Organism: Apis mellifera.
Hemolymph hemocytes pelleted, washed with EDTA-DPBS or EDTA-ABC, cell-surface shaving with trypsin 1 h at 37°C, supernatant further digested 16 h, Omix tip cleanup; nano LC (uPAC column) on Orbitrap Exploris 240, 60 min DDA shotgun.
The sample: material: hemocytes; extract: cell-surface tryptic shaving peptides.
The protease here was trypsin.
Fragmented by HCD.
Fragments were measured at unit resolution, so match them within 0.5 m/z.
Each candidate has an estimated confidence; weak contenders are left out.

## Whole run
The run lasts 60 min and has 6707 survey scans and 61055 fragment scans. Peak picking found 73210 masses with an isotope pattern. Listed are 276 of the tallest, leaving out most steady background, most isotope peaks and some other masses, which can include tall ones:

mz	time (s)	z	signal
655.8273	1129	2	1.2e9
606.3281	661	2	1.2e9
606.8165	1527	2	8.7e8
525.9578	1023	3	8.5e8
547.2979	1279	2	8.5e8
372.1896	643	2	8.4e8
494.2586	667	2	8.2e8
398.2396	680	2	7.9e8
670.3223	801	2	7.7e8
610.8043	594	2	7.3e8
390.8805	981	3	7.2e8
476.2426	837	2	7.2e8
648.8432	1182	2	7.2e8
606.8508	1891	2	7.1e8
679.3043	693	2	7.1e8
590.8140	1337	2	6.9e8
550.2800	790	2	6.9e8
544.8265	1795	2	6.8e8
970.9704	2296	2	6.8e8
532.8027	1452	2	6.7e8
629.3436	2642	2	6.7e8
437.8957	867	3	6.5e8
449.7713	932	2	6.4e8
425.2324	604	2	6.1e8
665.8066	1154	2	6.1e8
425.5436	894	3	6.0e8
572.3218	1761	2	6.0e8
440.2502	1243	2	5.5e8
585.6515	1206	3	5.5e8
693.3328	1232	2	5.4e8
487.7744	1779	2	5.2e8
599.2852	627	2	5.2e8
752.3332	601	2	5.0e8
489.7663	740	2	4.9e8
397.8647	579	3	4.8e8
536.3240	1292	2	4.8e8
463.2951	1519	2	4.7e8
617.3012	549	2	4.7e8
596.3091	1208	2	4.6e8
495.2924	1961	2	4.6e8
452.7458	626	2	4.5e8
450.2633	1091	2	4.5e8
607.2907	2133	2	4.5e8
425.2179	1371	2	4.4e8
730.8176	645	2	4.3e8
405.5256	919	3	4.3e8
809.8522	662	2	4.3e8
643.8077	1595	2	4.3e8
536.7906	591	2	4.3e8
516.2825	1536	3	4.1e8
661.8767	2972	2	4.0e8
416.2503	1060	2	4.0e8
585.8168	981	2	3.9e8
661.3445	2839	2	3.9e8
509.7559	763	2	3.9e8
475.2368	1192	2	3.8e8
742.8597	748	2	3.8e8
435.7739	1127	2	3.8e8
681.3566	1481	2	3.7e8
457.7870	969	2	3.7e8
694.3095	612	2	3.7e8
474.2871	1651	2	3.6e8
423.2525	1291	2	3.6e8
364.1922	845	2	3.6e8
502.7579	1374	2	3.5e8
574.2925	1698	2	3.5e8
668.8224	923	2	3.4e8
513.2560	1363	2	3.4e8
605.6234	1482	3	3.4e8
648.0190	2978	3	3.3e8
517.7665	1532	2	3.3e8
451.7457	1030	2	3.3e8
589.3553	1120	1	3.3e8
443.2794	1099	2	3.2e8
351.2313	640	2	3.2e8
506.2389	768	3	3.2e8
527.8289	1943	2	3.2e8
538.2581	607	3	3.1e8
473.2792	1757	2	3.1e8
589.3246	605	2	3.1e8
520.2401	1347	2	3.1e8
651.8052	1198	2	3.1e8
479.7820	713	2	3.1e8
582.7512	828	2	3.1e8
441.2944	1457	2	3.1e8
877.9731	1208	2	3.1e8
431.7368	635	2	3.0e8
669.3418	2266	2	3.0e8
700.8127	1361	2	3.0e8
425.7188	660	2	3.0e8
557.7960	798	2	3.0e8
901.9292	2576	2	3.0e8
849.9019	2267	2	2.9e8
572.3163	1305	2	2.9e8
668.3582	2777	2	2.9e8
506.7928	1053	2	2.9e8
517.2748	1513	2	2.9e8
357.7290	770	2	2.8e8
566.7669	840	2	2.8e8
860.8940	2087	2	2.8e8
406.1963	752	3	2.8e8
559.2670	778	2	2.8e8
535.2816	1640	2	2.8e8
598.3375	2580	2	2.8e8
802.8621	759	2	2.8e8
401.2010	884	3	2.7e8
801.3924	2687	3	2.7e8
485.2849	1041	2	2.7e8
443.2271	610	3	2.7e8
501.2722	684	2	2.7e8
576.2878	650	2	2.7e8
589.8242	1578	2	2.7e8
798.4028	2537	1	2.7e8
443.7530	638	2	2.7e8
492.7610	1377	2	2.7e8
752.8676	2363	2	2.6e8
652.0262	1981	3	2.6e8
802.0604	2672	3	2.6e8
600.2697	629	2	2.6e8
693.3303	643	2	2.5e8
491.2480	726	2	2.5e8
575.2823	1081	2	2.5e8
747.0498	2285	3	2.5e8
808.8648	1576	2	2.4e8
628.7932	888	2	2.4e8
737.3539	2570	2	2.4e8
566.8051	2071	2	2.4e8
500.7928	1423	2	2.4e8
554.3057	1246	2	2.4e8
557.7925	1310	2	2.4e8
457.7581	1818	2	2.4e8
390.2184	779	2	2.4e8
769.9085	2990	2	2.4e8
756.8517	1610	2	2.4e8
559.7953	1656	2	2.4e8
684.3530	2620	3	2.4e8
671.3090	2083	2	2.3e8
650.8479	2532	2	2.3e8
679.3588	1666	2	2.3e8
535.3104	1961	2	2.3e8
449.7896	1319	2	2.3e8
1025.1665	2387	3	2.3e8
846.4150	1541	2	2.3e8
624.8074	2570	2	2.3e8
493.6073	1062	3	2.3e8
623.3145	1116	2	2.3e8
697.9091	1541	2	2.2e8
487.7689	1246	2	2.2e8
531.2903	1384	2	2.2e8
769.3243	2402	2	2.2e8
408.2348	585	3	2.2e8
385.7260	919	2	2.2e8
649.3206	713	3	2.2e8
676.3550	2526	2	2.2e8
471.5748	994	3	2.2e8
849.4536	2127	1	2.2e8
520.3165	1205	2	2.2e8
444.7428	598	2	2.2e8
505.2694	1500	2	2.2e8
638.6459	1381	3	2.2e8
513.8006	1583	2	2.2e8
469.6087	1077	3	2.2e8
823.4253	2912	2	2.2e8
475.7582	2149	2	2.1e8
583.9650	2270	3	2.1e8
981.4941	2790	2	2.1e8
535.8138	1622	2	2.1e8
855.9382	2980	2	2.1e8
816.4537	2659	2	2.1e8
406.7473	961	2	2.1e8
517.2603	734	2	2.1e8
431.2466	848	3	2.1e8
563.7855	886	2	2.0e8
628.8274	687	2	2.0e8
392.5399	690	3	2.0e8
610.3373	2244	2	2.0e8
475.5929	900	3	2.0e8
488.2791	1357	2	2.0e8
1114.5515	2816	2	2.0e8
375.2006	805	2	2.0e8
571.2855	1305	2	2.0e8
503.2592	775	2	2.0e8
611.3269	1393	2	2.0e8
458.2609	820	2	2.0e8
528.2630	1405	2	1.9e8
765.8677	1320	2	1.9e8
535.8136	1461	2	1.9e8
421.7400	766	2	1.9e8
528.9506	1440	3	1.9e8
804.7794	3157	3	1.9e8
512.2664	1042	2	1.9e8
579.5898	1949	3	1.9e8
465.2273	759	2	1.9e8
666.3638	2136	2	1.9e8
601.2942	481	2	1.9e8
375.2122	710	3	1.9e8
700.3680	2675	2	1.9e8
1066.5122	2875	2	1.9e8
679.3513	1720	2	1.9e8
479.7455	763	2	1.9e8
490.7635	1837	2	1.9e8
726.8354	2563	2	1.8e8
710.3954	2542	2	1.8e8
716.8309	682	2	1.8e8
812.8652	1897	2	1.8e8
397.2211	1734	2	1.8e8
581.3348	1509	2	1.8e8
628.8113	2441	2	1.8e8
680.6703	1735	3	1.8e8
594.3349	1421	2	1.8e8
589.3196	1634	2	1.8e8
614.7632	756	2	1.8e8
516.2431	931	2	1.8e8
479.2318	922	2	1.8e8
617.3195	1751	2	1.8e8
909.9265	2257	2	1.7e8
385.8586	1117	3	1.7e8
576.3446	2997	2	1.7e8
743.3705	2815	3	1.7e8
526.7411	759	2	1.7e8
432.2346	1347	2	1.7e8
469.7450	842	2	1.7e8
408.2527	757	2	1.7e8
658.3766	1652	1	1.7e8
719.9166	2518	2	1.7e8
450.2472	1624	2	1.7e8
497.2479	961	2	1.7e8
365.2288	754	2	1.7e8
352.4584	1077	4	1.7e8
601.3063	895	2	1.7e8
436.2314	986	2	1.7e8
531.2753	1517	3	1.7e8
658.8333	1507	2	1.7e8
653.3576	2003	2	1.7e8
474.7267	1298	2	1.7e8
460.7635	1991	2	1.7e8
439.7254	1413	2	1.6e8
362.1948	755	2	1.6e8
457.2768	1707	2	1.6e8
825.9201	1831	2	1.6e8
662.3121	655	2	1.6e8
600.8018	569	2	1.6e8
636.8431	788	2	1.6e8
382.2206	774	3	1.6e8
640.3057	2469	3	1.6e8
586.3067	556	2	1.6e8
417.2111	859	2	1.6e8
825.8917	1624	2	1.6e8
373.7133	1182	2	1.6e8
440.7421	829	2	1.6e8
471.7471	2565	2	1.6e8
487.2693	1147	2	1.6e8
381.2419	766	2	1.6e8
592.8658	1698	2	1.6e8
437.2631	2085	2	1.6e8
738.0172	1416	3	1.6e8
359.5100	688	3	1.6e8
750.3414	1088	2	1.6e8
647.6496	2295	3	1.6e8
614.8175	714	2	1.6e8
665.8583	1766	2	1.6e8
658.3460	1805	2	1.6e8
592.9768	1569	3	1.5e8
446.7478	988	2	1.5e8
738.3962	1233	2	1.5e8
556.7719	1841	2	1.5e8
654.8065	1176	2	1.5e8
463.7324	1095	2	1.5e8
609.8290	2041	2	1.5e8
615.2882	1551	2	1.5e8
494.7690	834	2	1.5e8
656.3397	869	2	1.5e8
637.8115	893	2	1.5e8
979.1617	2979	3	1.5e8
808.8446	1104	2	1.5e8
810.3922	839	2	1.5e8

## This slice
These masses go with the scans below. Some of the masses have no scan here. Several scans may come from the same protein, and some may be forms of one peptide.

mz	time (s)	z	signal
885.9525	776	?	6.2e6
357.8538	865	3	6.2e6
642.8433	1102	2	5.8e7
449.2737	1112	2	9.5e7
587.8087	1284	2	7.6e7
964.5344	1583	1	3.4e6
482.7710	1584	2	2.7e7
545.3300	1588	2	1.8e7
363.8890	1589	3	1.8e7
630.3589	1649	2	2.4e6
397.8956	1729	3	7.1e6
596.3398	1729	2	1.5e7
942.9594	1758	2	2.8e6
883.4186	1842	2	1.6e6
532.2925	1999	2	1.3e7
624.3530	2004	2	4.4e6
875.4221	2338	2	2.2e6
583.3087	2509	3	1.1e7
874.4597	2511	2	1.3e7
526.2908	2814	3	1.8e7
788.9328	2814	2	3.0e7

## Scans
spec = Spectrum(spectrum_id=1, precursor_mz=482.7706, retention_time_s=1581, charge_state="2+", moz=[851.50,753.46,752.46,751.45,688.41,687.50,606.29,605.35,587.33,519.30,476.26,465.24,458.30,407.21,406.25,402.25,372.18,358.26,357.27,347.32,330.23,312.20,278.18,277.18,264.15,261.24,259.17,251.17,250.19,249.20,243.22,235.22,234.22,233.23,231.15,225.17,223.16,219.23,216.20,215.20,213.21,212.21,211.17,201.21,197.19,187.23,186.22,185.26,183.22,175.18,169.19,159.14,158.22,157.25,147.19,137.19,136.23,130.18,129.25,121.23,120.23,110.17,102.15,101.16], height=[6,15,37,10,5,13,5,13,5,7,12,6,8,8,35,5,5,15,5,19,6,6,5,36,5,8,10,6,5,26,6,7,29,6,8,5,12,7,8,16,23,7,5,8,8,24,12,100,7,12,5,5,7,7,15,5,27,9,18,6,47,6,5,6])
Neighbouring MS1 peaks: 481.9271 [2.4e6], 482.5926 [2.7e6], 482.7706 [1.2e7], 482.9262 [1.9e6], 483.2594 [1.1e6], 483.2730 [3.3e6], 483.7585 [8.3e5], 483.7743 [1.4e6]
Potential peptides:
  LVFEELSK, probability 99%
Marked peaks: 147.19 y1+, 234.22 y2+, 347.32 y3+, 476.26 y4+, 605.35 y5+, 752.46 y6+, 851.50 y7+, 213.21 b2+, 129.25 y1-H2O+, 330.23 y3-NH3+, 458.30 y4-H2O+, 587.33 y5-H2O+, 185.26 a2+, 120.23 Imm-F, 606.29 y5+ isotope, 753.46 y6+ isotope

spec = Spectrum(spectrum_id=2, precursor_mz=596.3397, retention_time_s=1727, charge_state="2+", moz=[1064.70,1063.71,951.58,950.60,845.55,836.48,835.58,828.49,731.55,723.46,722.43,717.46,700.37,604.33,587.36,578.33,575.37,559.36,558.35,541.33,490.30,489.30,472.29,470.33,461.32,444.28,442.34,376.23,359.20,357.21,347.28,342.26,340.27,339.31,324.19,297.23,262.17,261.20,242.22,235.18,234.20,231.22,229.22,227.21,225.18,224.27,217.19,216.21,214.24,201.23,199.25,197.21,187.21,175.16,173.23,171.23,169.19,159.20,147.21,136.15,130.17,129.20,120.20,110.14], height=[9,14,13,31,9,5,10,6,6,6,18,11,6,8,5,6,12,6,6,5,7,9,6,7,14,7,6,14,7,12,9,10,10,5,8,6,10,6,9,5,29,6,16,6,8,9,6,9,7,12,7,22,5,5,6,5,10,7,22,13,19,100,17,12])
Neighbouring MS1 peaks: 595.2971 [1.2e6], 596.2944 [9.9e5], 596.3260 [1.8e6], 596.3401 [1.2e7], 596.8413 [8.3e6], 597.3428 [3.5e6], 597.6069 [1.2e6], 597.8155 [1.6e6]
Potential peptides:
  KLDIFNNLSK, probability 99%
Marked peaks: 147.21 y1+, 234.20 y2+, 347.28 y3+, 461.32 y4+, 575.37 y5+, 722.43 y6+, 835.58 y7+, 950.60 y8+, 1063.71 y9+, 242.22 b2+, 357.21 b3+, 470.33 b4+, 731.55 b6+, 845.55 b7+, 129.20 y1-H2O+, 216.21 y2-H2O+, 444.28 y4-NH3+, 558.35 y5-NH3+, 224.27 b2-H2O+, 339.31 b3-H2O+, 340.27 b3-NH3+, 828.49 b7-NH3+, 214.24 a2+, 442.34 a4+, 587.36 prec-H2O++, 120.20 Imm-F, 723.46 y6+ isotope, 836.48 y7+ isotope, 951.58 y8+ isotope, 1064.70 y9+ isotope

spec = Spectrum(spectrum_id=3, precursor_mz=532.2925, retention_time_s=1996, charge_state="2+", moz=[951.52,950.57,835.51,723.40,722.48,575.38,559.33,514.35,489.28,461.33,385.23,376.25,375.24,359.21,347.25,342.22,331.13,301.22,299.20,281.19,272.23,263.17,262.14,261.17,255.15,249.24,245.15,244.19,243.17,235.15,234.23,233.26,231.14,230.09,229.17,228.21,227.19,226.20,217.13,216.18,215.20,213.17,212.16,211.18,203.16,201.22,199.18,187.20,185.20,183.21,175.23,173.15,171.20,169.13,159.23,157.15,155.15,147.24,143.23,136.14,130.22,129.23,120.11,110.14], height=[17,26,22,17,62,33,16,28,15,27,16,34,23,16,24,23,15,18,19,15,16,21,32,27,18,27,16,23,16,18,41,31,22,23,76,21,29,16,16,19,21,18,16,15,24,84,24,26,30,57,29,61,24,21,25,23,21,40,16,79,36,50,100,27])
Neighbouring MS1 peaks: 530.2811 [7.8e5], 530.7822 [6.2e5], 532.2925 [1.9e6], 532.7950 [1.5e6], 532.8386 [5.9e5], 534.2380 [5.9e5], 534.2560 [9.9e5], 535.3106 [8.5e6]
Against scan 2, this peptide measures about 128.09 Da lighter. The peaks in common include that scan's y1+, y2+, y3+, y4+, y5+, y6+, y7+ and y8+. Shifted by that mass: scan 2's b3+ to 229.17 (b2+ here), b4+ to 342.22 (b3+ here).
Potential peptides:
  LDIFNNLSK, probability 99%
Marked peaks: 147.24 y1+, 234.23 y2+, 347.25 y3+, 461.33 y4+, 575.38 y5+, 722.48 y6+, 835.51 y7+, 950.57 y8+, 229.17 b2+, 342.22 b3+, 489.28 b4+, 129.23 y1-H2O+, 211.18 b2-H2O+, 201.22 a2+, 120.11 Imm-F, 723.40 y6+ isotope, 951.52 y8+ isotope

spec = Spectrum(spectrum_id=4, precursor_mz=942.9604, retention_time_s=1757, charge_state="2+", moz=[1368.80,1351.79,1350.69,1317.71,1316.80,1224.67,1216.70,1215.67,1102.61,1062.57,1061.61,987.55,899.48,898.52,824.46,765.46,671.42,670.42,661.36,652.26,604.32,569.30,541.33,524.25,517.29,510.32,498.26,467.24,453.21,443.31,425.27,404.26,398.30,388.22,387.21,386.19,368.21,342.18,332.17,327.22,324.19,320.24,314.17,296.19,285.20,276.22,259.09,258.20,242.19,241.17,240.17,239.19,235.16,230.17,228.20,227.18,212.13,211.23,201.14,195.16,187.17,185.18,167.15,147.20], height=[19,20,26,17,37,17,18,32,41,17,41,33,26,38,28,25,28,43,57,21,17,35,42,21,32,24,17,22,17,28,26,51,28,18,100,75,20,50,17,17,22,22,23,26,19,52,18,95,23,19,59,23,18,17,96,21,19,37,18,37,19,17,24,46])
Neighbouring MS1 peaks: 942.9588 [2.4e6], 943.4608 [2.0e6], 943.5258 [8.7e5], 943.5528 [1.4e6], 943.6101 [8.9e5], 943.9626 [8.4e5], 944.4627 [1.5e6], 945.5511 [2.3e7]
Potential peptides:
  VQFGHTIDYYGSIQEK, probability 99%
Marked peaks: 147.20 y1+, 276.22 y2+, 404.26 y3+, 517.29 y4+, 604.32 y5+, 661.36 y6+, 824.46 y7+, 987.55 y8+, 1102.61 y9+, 1215.67 y10+, 1316.80 y11+, 228.20 b2+, 569.30 b5+, 670.42 b6+, 898.52 b8+, 1061.61 b9+, 1224.67 b10+, 1368.80 b12+, 258.20 y2-H2O+, 387.21 y3-NH3+, 211.23 b2-NH3+, 765.46 b7-H2O+, 1350.69 b12-H2O+, 541.33 a5+, 388.22 y3-NH3+ isotope, 899.48 b8+ isotope, 1062.57 b9+ isotope, 1216.70 y10+ isotope, 1317.71 y11+ isotope, 1351.79 b12-H2O+ isotope

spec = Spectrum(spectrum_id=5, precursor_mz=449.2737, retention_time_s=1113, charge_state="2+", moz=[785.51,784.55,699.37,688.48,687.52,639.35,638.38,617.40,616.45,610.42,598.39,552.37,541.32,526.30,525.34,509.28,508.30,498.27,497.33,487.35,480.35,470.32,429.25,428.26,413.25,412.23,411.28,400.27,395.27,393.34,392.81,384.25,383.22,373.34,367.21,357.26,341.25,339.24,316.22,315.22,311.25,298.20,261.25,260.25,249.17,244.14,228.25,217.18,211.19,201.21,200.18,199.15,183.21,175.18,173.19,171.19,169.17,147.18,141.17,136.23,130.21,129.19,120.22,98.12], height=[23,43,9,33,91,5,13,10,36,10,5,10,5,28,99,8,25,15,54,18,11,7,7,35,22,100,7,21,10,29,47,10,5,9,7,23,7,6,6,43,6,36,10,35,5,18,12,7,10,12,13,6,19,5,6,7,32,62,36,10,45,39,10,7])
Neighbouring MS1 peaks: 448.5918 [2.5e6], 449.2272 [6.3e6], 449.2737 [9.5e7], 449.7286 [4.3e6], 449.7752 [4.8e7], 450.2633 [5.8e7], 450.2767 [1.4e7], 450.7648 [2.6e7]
Potential peptides:
  IPAENIIK, probability 99%
Marked peaks: 147.18 y1+, 260.25 y2+, 373.34 y3+, 487.35 y4+, 244.14 y4++, 616.45 y5+, 687.52 y6+, 784.55 y7+, 392.81 y7++, 211.19 b2+, 411.28 b4+, 525.34 b5+, 638.38 b6+, 129.19 y1-H2O+, 470.32 y4-NH3+, 598.39 y5-H2O+, 508.30 b5-NH3+, 183.21 a2+, 610.42 a6+, 509.28 b5-NH3+ isotope, 526.30 b5+ isotope, 617.40 y5+ isotope, 639.35 b6+ isotope, 688.48 y6+ isotope, 785.51 y7+ isotope

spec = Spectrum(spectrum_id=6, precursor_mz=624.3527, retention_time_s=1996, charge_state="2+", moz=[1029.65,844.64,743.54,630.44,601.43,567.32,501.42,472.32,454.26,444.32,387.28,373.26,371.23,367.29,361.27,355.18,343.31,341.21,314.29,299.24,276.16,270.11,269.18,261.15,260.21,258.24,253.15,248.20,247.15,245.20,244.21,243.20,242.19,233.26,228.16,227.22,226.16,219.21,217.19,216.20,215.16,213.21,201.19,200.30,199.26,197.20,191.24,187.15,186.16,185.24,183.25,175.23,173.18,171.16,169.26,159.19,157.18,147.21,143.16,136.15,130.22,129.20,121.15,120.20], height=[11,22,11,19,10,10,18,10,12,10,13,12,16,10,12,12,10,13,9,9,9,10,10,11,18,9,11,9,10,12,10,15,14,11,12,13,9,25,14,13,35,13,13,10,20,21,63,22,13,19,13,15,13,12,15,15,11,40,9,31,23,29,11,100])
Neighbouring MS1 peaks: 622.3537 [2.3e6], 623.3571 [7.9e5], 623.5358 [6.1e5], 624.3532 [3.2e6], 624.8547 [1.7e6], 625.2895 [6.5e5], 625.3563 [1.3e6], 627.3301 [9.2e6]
Potential peptides:
  AFGQTIEGAIIK, probability 99%
Marked peaks: 147.21 y1+, 260.21 y2+, 373.26 y3+, 444.32 y4+, 501.42 y5+, 630.44 y6+, 743.54 y7+, 844.64 y8+, 1029.65 y10+, 219.21 b2+, 276.16 b3+, 129.20 y1-H2O+, 243.20 y2-NH3+, 201.19 b2-H2O+, 258.24 b3-H2O+, 387.28 b4-NH3+, 191.24 a2+, 120.20 Imm-F

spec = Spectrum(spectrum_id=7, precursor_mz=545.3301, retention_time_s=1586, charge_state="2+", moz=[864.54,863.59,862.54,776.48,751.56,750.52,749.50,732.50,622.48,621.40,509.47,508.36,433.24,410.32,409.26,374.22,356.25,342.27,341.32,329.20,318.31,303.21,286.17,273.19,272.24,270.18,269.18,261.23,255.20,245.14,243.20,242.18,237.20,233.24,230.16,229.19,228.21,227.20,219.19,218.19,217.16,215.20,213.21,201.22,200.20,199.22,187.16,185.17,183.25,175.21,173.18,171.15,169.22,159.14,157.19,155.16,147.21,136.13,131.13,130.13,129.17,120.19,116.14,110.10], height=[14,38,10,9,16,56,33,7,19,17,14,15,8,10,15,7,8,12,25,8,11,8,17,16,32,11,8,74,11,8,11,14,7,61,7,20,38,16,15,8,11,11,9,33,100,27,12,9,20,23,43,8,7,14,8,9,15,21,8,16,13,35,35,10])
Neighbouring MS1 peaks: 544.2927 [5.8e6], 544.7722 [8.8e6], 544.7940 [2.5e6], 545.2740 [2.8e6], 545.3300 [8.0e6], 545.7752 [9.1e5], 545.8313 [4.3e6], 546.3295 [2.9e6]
Potential peptides:
  NLIQLVHPR, probability 99%
Marked peaks: 175.21 y1+, 272.24 y2+, 409.26 y3+, 508.36 y4+, 621.40 y5+, 749.50 y6+, 862.54 y7+, 228.21 b2+, 341.32 b3+, 157.19 y1-H2O+, 732.50 y6-NH3+, 200.20 a2+, 110.10 Imm-H

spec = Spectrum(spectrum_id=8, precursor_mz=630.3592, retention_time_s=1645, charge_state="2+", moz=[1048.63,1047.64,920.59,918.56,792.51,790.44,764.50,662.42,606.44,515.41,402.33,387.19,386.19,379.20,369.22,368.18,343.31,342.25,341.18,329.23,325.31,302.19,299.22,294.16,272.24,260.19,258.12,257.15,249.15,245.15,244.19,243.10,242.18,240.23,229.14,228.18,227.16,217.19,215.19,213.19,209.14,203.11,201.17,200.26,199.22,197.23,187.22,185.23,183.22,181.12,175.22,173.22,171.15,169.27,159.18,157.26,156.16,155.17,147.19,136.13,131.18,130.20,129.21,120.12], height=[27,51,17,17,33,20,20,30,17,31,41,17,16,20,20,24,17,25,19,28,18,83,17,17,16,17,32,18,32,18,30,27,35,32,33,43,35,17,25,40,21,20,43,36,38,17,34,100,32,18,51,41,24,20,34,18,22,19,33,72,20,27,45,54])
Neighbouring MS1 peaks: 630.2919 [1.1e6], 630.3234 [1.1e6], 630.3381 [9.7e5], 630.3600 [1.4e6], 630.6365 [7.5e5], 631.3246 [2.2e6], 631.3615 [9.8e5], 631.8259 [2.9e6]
Potential peptides:
  IVEQQFILNR, probability 99%
Marked peaks: 175.22 y1+, 402.33 y3+, 515.41 y4+, 662.42 y5+, 790.44 y6+, 918.56 y7+, 1047.64 y8+, 213.19 b2+, 342.25 b3+, 272.24 y2-NH3+, 185.23 a2+, 120.12 Imm-F, 1048.63 y8+ isotope

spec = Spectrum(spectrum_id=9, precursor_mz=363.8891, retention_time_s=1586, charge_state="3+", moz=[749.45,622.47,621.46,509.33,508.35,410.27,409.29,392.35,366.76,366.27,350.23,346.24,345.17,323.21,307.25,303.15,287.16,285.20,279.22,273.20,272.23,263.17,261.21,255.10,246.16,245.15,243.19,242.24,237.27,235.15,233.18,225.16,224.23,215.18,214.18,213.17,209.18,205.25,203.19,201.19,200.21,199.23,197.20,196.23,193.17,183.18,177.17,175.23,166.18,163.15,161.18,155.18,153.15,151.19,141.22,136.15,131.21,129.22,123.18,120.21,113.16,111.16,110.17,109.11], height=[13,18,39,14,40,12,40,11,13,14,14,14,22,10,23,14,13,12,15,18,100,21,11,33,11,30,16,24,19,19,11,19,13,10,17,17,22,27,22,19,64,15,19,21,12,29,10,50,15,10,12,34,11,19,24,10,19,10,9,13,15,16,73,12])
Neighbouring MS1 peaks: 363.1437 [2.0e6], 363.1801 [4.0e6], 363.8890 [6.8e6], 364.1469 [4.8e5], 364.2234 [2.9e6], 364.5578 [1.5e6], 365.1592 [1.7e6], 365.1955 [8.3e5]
Same neutral mass as scan 7, at another charge and at about the same time. Recurring here: that scan's y1+, y2+, y3+, y4+, y5+ and y6+.
Potential peptides:
  NLIQLVHPR, probability 99%
Marked peaks: 175.23 y1+, 272.23 y2+, 409.29 y3+, 508.35 y4+, 255.10 y4++, 621.46 y5+, 749.45 y6+, 235.15 b4++, 200.21 a2+, 110.17 Imm-H, 410.27 y3+ isotope, 509.33 y4+ isotope, 622.47 y5+ isotope

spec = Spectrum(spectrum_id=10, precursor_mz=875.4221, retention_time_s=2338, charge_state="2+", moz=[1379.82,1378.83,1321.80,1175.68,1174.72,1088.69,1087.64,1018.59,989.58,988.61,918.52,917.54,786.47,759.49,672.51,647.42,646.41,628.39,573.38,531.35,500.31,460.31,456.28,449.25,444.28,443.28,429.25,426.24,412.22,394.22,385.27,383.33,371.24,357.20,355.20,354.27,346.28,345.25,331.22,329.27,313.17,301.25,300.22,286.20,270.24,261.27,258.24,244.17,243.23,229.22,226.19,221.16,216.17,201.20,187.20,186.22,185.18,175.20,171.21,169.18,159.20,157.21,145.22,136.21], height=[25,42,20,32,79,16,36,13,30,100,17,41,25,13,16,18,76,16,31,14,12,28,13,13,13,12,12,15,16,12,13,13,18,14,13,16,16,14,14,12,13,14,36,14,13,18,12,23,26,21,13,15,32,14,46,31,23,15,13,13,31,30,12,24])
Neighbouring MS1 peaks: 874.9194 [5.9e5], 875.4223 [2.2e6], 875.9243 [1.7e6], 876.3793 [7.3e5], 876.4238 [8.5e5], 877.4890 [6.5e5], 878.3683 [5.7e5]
Potential peptides:
  GEGQGFSVAMNVLNNGR, probability 99%
Marked peaks: 175.20 y1+, 346.28 y3+, 460.31 y4+, 573.38 y5+, 672.51 y6+, 786.47 y7+, 917.54 y8+, 988.61 y9+, 1087.64 y10+, 1174.72 y11+, 1321.80 y12+, 1378.83 y13+, 187.20 b2+, 244.17 b3+, 429.25 b5+, 157.21 y1-H2O+, 329.27 y3-NH3+, 443.28 y4-NH3+, 169.18 b2-H2O+, 226.19 b3-H2O+, 354.27 b4-H2O+, 412.22 b5-NH3+, 646.41 b7-NH3+, 159.20 a2+, 216.17 a3+, 647.42 b7-NH3+ isotope, 918.52 y8+ isotope, 989.58 y9+ isotope, 1088.69 y10+ isotope, 1175.68 y11+ isotope, 1379.82 y13+ isotope

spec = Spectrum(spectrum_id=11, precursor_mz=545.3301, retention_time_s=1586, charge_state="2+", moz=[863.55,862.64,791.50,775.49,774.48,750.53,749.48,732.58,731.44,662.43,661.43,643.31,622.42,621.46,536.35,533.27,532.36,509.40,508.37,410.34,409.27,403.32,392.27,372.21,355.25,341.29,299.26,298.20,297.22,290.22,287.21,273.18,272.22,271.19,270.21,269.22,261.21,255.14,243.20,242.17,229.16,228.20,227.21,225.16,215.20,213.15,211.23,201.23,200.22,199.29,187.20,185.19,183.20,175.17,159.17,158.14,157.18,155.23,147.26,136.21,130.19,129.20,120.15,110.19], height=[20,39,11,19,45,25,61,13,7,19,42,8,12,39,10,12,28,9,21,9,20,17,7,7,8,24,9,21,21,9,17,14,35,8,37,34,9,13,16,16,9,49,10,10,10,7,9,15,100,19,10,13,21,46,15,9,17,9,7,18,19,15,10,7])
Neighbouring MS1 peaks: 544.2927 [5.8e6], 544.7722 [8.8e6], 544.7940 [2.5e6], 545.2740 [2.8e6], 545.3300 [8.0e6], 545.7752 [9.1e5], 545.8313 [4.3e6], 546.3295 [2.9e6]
The same precursor as scan 7 and at about the same time. The peaks in common include that scan's b3+, y1+, y2+, y3+, y4+, y5+, y6+ and y7+.
Potential peptides:
  NLIQLVHPR, probability 99%
Marked peaks: 175.17 y1+, 272.22 y2+, 409.27 y3+, 508.37 y4+, 621.46 y5+, 749.48 y6+, 862.64 y7+, 228.20 b2+, 341.29 b3+, 157.18 y1-H2O+, 392.27 y3-NH3+, 731.44 y6-H2O+, 211.23 b2-NH3+, 200.22 a2+, 536.35 prec-H2O++, 110.19 Imm-H, 509.40 y4+ isotope, 622.42 y5+ isotope, 750.53 y6+ isotope, 863.55 y7+ isotope

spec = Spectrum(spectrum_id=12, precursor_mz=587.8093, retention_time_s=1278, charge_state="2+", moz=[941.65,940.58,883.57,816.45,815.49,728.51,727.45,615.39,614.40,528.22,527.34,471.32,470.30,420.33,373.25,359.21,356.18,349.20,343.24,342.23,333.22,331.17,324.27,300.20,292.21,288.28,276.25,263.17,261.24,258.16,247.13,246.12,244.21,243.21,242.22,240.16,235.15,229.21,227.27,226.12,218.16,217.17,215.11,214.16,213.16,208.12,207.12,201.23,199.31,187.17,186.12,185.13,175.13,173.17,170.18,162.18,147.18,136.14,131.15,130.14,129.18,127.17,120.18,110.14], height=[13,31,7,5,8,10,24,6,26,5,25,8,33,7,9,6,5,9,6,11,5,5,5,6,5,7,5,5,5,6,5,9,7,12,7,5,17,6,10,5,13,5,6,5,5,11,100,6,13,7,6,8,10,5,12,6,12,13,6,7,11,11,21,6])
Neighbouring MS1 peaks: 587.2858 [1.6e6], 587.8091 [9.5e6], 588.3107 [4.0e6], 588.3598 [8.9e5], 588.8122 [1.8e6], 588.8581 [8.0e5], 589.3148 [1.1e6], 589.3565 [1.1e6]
Potential peptides:
  SFGGVISGPPEK, probability 99%
Marked peaks: 147.18 y1+, 276.25 y2+, 373.25 y3+, 470.30 y4+, 527.34 y5+, 614.40 y6+, 727.45 y7+, 883.57 y9+, 940.58 y10+, 235.15 b2+, 292.21 b3+, 349.20 b4+, 129.18 y1-H2O+, 258.16 y2-H2O+, 356.18 y3-NH3+, 217.17 b2-H2O+, 218.16 b2-NH3+, 331.17 b4-H2O+, 207.12 a2+, 420.33 a5+, 120.18 Imm-F, 471.32 y4+ isotope, 528.22 y5+ isotope, 615.39 y6+ isotope, 728.51 y7+ isotope, 941.65 y10+ isotope

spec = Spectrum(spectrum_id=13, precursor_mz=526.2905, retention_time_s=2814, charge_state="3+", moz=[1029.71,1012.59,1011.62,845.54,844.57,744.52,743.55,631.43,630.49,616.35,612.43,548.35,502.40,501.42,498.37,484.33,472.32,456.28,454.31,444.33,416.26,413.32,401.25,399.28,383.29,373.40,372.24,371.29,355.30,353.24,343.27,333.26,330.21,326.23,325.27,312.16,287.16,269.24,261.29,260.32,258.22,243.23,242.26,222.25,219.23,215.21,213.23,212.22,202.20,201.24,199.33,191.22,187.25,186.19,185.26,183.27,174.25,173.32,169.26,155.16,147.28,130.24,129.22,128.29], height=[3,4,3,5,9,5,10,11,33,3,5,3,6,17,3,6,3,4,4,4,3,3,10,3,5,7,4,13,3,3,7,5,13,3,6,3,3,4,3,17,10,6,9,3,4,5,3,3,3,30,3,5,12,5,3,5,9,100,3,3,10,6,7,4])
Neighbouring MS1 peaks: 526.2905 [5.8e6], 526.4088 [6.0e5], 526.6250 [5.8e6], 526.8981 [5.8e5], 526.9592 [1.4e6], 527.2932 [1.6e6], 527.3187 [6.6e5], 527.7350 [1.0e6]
Compared with scan 6, this peptide measures about 329.16 Da heavier. The peaks in common include that scan's y2+, y3+, y4+, y5+, y6+, y7+, y8+ and y10+. Moved by the same mass: scan 6's b2+ to 548.35 (b5+ here).
Potential peptides:
  SIEAFGQTIEGAIIK, probability 99%
Marked peaks: 147.28 y1+, 260.32 y2+, 373.40 y3+, 187.25 y3++, 444.33 y4+, 501.42 y5+, 630.49 y6+, 743.55 y7+, 844.57 y8+, 1029.71 y10+, 201.24 b2+, 330.21 b3+, 401.25 b4+, 548.35 b5+, 129.22 y1-H2O+, 242.26 y2-H2O+, 612.43 y6-H2O+, 183.27 b2-H2O+, 383.29 b4-H2O+, 173.32 a2+, 502.40 y5+ isotope, 631.43 y6+ isotope, 744.52 y7+ isotope, 845.54 y8+ isotope

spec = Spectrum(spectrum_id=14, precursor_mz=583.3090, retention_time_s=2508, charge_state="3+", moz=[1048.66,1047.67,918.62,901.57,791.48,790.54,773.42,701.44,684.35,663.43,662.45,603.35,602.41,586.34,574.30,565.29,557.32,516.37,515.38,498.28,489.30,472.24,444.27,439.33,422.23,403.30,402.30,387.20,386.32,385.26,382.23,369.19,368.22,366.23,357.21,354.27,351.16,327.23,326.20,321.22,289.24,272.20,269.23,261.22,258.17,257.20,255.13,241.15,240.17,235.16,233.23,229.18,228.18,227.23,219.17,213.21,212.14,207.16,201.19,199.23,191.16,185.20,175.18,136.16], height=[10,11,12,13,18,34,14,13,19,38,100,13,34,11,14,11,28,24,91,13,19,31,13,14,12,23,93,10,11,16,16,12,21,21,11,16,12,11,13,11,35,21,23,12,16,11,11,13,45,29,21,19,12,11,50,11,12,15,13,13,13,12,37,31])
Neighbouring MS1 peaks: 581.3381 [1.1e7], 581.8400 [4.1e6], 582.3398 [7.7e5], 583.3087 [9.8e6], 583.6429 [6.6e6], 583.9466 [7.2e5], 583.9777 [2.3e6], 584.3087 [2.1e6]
Compared with scan 8, this peptide measures about 488.20 Da heavier. Recurring here: that scan's y1+, y3+, y4+, y5+, y6+, y7+ and y8+. Shifted by that mass: scan 8's b2+ to 701.44 (b7+ here).
Potential peptides:
  YGPGNIVEQQFILNR, probability 99%
Marked peaks: 175.18 y1+, 289.24 y2+, 402.30 y3+, 515.38 y4+, 662.45 y5+, 790.54 y6+, 918.62 y7+, 1047.67 y8+, 489.30 b5+, 602.41 b6+, 701.44 b7+, 351.16 b7++, 272.20 y2-NH3+, 385.26 y3-NH3+, 901.57 y7-NH3+, 357.21 b4-H2O+, 472.24 b5-NH3+, 136.16 Imm-Y, 403.30 y3+ isotope, 516.37 y4+ isotope, 603.35 b6+ isotope, 663.43 y5+ isotope, 791.48 y6+ isotope

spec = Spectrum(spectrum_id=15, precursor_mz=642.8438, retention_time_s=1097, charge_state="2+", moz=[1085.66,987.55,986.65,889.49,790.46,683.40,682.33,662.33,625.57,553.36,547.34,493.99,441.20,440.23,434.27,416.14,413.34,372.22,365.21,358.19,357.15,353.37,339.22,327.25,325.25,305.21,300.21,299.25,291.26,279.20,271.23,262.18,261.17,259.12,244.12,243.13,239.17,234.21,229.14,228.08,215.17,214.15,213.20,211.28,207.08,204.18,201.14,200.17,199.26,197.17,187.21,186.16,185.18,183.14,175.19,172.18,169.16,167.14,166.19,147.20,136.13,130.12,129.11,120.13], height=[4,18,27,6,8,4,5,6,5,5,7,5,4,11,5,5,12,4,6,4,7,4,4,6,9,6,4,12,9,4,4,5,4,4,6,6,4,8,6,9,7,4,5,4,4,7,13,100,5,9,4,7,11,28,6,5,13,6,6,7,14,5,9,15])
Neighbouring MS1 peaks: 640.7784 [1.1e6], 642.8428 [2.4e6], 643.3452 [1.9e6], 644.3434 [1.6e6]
Potential peptides:
  AQVPVQDLETGK, probability 99%
Marked peaks: 147.20 y1+, 204.18 y2+, 305.21 y3+, 434.27 y4+, 547.34 y5+, 662.33 y6+, 790.46 y7+, 889.49 y8+, 986.65 y9+, 1085.66 y10+, 200.17 b2+, 299.25 b3+, 129.11 y1-H2O+, 183.14 b2-NH3+, 172.18 a2+, 271.23 a3+, 987.55 y9+ isotope

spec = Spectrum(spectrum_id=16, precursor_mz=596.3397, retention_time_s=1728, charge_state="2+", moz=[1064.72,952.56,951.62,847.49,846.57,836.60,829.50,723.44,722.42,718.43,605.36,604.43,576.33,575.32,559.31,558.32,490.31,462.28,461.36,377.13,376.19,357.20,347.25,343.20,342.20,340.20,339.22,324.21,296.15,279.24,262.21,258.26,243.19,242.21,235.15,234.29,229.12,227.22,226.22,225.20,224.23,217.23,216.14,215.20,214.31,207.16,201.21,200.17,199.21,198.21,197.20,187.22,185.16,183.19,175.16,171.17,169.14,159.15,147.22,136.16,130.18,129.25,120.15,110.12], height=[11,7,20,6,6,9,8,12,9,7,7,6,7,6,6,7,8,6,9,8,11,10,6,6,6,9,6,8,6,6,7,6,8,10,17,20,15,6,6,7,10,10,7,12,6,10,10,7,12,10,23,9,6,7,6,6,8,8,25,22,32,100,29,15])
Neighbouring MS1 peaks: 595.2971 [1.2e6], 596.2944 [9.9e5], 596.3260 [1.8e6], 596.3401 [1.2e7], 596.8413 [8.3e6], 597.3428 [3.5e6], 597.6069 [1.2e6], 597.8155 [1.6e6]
Same precursor as scan 2 and at about the same time. Recurring here: that scan's b2+, b3+, y1+, y2+, y3+, y4+, y5+ and y6+.
Potential peptides:
  KLDIFNNLSK, probability 99%
Marked peaks: 147.22 y1+, 234.29 y2+, 347.25 y3+, 461.36 y4+, 575.32 y5+, 722.42 y6+, 242.21 b2+, 357.20 b3+, 129.25 y1-H2O+, 217.23 y2-NH3+, 558.32 y5-NH3+, 224.23 b2-H2O+, 339.22 b3-H2O+, 340.20 b3-NH3+, 214.31 a2+, 120.15 Imm-F

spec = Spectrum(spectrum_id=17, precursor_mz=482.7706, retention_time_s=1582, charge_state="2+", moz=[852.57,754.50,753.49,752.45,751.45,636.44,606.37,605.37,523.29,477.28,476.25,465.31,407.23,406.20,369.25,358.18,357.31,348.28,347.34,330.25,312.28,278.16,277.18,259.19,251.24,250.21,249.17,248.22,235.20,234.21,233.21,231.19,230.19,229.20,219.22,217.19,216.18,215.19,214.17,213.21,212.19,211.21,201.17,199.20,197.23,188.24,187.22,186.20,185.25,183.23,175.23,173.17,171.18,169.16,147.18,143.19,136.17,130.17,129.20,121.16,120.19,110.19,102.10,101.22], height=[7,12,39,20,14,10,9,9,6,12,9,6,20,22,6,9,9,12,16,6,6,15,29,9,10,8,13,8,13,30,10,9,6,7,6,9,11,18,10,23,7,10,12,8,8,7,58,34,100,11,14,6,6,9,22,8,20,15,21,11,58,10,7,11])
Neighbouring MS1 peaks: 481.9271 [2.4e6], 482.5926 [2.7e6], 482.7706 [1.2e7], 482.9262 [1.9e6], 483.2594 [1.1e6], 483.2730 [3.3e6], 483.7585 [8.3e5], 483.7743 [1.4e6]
The same precursor as scan 1 and at about the same time. The peaks in common include scan 1's b2+, y1+, y2+, y3+, y4+, y5+ and y6+.
Potential peptides:
  LVFEELSK, probability 98%
Marked peaks: 147.18 y1+, 234.21 y2+, 347.34 y3+, 476.25 y4+, 605.37 y5+, 752.45 y6+, 213.21 b2+, 129.20 y1-H2O+, 330.25 y3-NH3+, 185.25 a2+, 120.19 Imm-F

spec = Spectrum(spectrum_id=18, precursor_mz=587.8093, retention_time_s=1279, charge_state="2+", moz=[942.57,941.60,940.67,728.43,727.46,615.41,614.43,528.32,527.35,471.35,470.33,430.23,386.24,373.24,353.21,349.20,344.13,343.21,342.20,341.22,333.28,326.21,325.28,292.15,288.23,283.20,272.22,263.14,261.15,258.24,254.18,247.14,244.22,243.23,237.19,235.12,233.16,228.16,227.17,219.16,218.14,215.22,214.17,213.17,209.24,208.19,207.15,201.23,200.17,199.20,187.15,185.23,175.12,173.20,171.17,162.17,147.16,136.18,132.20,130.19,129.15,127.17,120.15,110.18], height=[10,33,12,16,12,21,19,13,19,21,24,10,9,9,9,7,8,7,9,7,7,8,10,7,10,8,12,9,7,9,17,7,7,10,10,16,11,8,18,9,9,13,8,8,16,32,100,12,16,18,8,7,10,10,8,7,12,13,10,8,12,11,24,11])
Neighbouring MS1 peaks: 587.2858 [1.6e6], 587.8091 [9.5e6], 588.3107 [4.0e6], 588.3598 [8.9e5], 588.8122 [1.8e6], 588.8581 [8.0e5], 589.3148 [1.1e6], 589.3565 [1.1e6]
The same precursor as scan 12 and at about the same time. Recurring here: that scan's b4+, y1+, y3+, y4+, y5+, y6+, y7+ and y10+.
Potential peptides:
  SFGGVISGPPEK, probability 99%
Marked peaks: 147.16 y1+, 373.24 y3+, 470.33 y4+, 527.35 y5+, 614.43 y6+, 727.46 y7+, 940.67 y10+, 235.12 b2+, 292.15 b3+, 349.20 b4+, 129.15 y1-H2O+, 258.24 y2-H2O+, 430.23 b5-H2O+, 207.15 a2+, 120.15 Imm-F

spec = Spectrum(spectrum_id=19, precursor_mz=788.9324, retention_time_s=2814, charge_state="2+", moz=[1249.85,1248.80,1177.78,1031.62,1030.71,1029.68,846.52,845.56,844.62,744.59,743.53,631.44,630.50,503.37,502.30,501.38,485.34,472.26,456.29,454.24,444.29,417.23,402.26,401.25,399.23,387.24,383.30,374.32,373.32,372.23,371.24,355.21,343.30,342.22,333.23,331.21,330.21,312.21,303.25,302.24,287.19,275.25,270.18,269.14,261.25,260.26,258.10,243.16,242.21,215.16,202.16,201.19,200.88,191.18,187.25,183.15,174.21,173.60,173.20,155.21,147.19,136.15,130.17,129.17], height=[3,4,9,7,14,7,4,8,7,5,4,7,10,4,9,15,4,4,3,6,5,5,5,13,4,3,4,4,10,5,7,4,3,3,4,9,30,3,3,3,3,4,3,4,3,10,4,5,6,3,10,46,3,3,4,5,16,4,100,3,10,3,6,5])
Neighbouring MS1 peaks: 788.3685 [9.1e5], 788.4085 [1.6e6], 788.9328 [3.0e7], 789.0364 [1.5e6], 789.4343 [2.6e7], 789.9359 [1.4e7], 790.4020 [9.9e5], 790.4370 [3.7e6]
The same neutral mass as scan 13, in a different charge state and at about the same time. Recurring here: scan 13's y2+, y3+, y4+, y5+, y6+, y7+, y8+ and y10+.
Potential peptides:
  SIEAFGQTIEGAIIK, probability 99%
Marked peaks: 147.19 y1+, 260.26 y2+, 373.32 y3+, 444.29 y4+, 501.38 y5+, 630.50 y6+, 743.53 y7+, 844.62 y8+, 1029.68 y10+, 201.19 b2+, 330.21 b3+, 401.25 b4+, 129.17 y1-H2O+, 130.17 y1-NH3+, 242.21 y2-H2O+, 183.15 b2-H2O+, 312.21 b3-H2O+, 383.30 b4-H2O+, 173.20 a2+, 302.24 a3+, 402.26 b4+ isotope

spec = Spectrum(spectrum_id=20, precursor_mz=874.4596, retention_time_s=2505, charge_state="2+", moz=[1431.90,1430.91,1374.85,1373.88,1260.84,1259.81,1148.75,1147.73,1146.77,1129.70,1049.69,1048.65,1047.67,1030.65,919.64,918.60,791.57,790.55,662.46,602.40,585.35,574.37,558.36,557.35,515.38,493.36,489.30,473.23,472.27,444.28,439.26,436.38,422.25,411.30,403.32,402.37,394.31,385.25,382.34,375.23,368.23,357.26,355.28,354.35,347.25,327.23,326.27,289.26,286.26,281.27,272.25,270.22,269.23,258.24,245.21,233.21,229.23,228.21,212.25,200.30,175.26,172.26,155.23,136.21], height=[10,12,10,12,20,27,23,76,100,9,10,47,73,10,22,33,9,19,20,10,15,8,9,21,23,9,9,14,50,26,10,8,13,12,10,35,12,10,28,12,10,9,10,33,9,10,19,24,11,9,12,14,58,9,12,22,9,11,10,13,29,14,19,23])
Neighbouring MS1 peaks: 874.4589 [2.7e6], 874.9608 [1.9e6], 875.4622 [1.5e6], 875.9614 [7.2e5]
The same neutral mass as scan 14, in a different charge state and at about the same time. Recurring here: that scan's y1+, y2+, y3+, y4+, y5+, y6+, y7+ and y8+.
Potential peptides:
  YGPGNIVEQQFILNR, probability 99%
Marked peaks: 175.26 y1+, 289.26 y2+, 402.37 y3+, 515.38 y4+, 662.46 y5+, 790.55 y6+, 918.60 y7+, 1047.67 y8+, 1146.77 y9+, 1259.81 y10+, 1373.88 y11+, 1430.91 y12+, 375.23 b4+, 489.30 b5+, 602.40 b6+, 272.25 y2-NH3+, 1030.65 y8-NH3+, 1129.70 y9-NH3+, 357.26 b4-H2O+, 472.27 b5-NH3+, 585.35 b6-NH3+, 347.25 a4+, 574.37 a6+, 403.32 y3+ isotope, 473.23 b5-NH3+ isotope, 791.57 y6+ isotope, 919.64 y7+ isotope, 1048.65 y8+ isotope, 1147.73 y9+ isotope, 1260.84 y10+ isotope, 1374.85 y11+ isotope, 1431.90 y12+ isotope

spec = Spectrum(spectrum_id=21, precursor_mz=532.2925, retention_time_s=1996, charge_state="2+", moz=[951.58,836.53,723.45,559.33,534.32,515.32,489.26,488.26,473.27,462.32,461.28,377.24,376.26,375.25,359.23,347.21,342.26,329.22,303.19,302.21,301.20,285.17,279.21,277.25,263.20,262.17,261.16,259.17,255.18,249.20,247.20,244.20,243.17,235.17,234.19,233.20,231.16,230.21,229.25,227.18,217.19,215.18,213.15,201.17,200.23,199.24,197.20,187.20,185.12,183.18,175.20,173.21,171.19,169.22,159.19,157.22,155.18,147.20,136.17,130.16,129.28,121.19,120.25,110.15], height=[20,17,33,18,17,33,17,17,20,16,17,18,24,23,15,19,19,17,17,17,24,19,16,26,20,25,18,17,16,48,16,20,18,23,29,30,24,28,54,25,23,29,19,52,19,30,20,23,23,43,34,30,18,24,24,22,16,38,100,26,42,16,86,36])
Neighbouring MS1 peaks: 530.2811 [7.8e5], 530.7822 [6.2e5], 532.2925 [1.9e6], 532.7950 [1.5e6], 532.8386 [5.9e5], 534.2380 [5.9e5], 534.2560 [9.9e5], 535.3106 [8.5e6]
The same precursor as scan 3 and at about the same time. Shared peaks include scan 3's b2+, b3+, y1+, y3+ and y4+.
Potential peptides:
  LDIFNNLSK, probability 99%
Marked peaks: 147.20 y1+, 347.21 y3+, 461.28 y4+, 229.25 b2+, 342.26 b3+, 129.28 y1-H2O+, 217.19 y2-NH3+, 201.17 a2+, 120.25 Imm-F

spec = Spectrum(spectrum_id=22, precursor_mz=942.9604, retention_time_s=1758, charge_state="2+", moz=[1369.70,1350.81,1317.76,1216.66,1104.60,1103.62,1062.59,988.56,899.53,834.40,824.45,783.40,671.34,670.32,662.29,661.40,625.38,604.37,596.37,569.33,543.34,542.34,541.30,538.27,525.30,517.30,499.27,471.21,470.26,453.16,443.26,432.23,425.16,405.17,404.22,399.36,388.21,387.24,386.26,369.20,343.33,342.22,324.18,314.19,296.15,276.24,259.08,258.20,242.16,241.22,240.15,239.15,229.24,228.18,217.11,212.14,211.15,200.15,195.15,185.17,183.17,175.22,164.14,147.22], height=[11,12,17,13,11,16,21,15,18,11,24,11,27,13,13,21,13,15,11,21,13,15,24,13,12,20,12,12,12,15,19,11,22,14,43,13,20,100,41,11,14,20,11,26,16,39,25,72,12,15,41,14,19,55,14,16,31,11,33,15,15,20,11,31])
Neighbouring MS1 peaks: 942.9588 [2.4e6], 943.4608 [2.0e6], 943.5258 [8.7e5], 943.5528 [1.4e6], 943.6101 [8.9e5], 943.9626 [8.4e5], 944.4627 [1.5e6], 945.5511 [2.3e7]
Same precursor as scan 4 and at about the same time. Shared peaks include that scan's b6+, y1+, y2+, y3+, y4+, y5+, y6+ and y7+.
Potential peptides:
  VQFGHTIDYYGSIQEK, probability 99%
Marked peaks: 147.22 y1+, 276.24 y2+, 404.22 y3+, 517.30 y4+, 604.37 y5+, 661.40 y6+, 824.45 y7+, 228.18 b2+, 432.23 b4+, 569.33 b5+, 670.32 b6+, 783.40 b7+, 258.20 y2-H2O+, 386.26 y3-H2O+, 387.24 y3-NH3+, 211.15 b2-NH3+, 200.15 a2+, 541.30 a5+, 388.21 y3-NH3+ isotope, 405.17 y3+ isotope

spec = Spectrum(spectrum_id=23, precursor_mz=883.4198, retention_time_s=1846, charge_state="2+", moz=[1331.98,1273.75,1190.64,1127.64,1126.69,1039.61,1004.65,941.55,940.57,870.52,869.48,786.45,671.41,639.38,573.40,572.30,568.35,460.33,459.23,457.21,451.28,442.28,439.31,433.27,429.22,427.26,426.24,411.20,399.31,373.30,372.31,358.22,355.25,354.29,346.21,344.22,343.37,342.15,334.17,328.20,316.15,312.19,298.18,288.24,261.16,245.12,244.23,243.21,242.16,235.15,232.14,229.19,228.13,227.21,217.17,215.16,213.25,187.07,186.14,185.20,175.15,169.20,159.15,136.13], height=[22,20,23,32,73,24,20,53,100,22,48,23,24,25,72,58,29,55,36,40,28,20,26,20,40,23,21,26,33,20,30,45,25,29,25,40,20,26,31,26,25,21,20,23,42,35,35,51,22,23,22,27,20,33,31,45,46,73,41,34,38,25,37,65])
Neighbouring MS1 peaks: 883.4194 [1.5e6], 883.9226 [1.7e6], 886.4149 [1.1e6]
Relative to scan 10, the neutral mass is about 16.00 Da heavier. Recurring here: that scan's b2+, b5+, y1+, y3+, y4+, y5+ and y7+. Shifted by that mass: that scan's y9+ to 1004.65, y11+ to 1190.64.
Potential peptides:
  GEGQGFSVAM(ox)NVLNNGR, probability 99%
Marked peaks: 175.15 y1+, 232.14 y2+, 346.21 y3+, 460.33 y4+, 573.40 y5+, 786.45 y7+, 1004.65 y9+, 1190.64 y11+, 187.07 b2+, 372.31 b4+, 429.22 b5+, 328.20 y3-H2O+, 442.28 y4-H2O+, 169.20 b2-H2O+, 354.29 b4-H2O+, 411.20 b5-H2O+, 159.15 a2+, 344.22 a4+

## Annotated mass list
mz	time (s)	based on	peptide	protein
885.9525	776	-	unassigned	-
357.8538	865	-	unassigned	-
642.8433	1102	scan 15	AQVPVQDLETGK	Very long-chain specific acyl-CoA dehydrogenase, mitochondrial (A0A7M7GP99)
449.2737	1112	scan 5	IPAENIIK	Very long-chain specific acyl-CoA dehydrogenase, mitochondrial (A0A7M7GP99)
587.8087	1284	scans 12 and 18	SFGGVISGPPEK	Very long-chain specific acyl-CoA dehydrogenase, mitochondrial (A0A7M7GP99)
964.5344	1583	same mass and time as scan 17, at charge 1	LVFEELSK	Very long-chain specific acyl-CoA dehydrogenase, mitochondrial (A0A7M7GP99)
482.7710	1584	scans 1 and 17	LVFEELSK	Very long-chain specific acyl-CoA dehydrogenase, mitochondrial (A0A7M7GP99)
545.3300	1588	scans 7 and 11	NLIQLVHPR	Very long-chain specific acyl-CoA dehydrogenase, mitochondrial (A0A7M7GP99)
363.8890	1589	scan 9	NLIQLVHPR	Very long-chain specific acyl-CoA dehydrogenase, mitochondrial (A0A7M7GP99)
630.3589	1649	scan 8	IVEQQFILNR	Very long-chain specific acyl-CoA dehydrogenase, mitochondrial (A0A7M7GP99)
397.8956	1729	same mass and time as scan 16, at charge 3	KLDIFNNLSK	Very long-chain specific acyl-CoA dehydrogenase, mitochondrial (A0A7M7GP99)
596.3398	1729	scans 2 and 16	KLDIFNNLSK	Very long-chain specific acyl-CoA dehydrogenase, mitochondrial (A0A7M7GP99)
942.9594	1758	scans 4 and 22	VQFGHTIDYYGSIQEK	Very long-chain specific acyl-CoA dehydrogenase, mitochondrial (A0A7M7GP99)
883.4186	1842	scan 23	GEGQGFSVAM(ox)NVLNNGR	Very long-chain specific acyl-CoA dehydrogenase, mitochondrial (A0A7M7GP99)
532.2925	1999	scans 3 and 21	LDIFNNLSK	Very long-chain specific acyl-CoA dehydrogenase, mitochondrial (A0A7M7GP99)
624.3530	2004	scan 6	AFGQTIEGAIIK	Very long-chain specific acyl-CoA dehydrogenase, mitochondrial (A0A7M7GP99)
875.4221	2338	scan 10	GEGQGFSVAMNVLNNGR	Very long-chain specific acyl-CoA dehydrogenase, mitochondrial (A0A7M7GP99)
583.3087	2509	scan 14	YGPGNIVEQQFILNR	Very long-chain specific acyl-CoA dehydrogenase, mitochondrial (A0A7M7GP99)
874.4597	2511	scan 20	YGPGNIVEQQFILNR	Very long-chain specific acyl-CoA dehydrogenase, mitochondrial (A0A7M7GP99)
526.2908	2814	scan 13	SIEAFGQTIEGAIIK	Very long-chain specific acyl-CoA dehydrogenase, mitochondrial (A0A7M7GP99)
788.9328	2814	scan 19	SIEAFGQTIEGAIIK	Very long-chain specific acyl-CoA dehydrogenase, mitochondrial (A0A7M7GP99)

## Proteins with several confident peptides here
- Scans 1, 2, 3, 4, 5, 6, 7, 8, 9, 10, 11, 12, 13, 14, 15, 16, 17, 18, 19, 20, 21, 22 and 23: 13 peptides of Very long-chain specific acyl-CoA dehydrogenase, mitochondrial (LOC412025, A0A7M7GP99). These scans cover residues 242-253, 266-277, 296-320, 346-361, 479-486, 499-507, 518-547 and 603-612 of its 631 residues.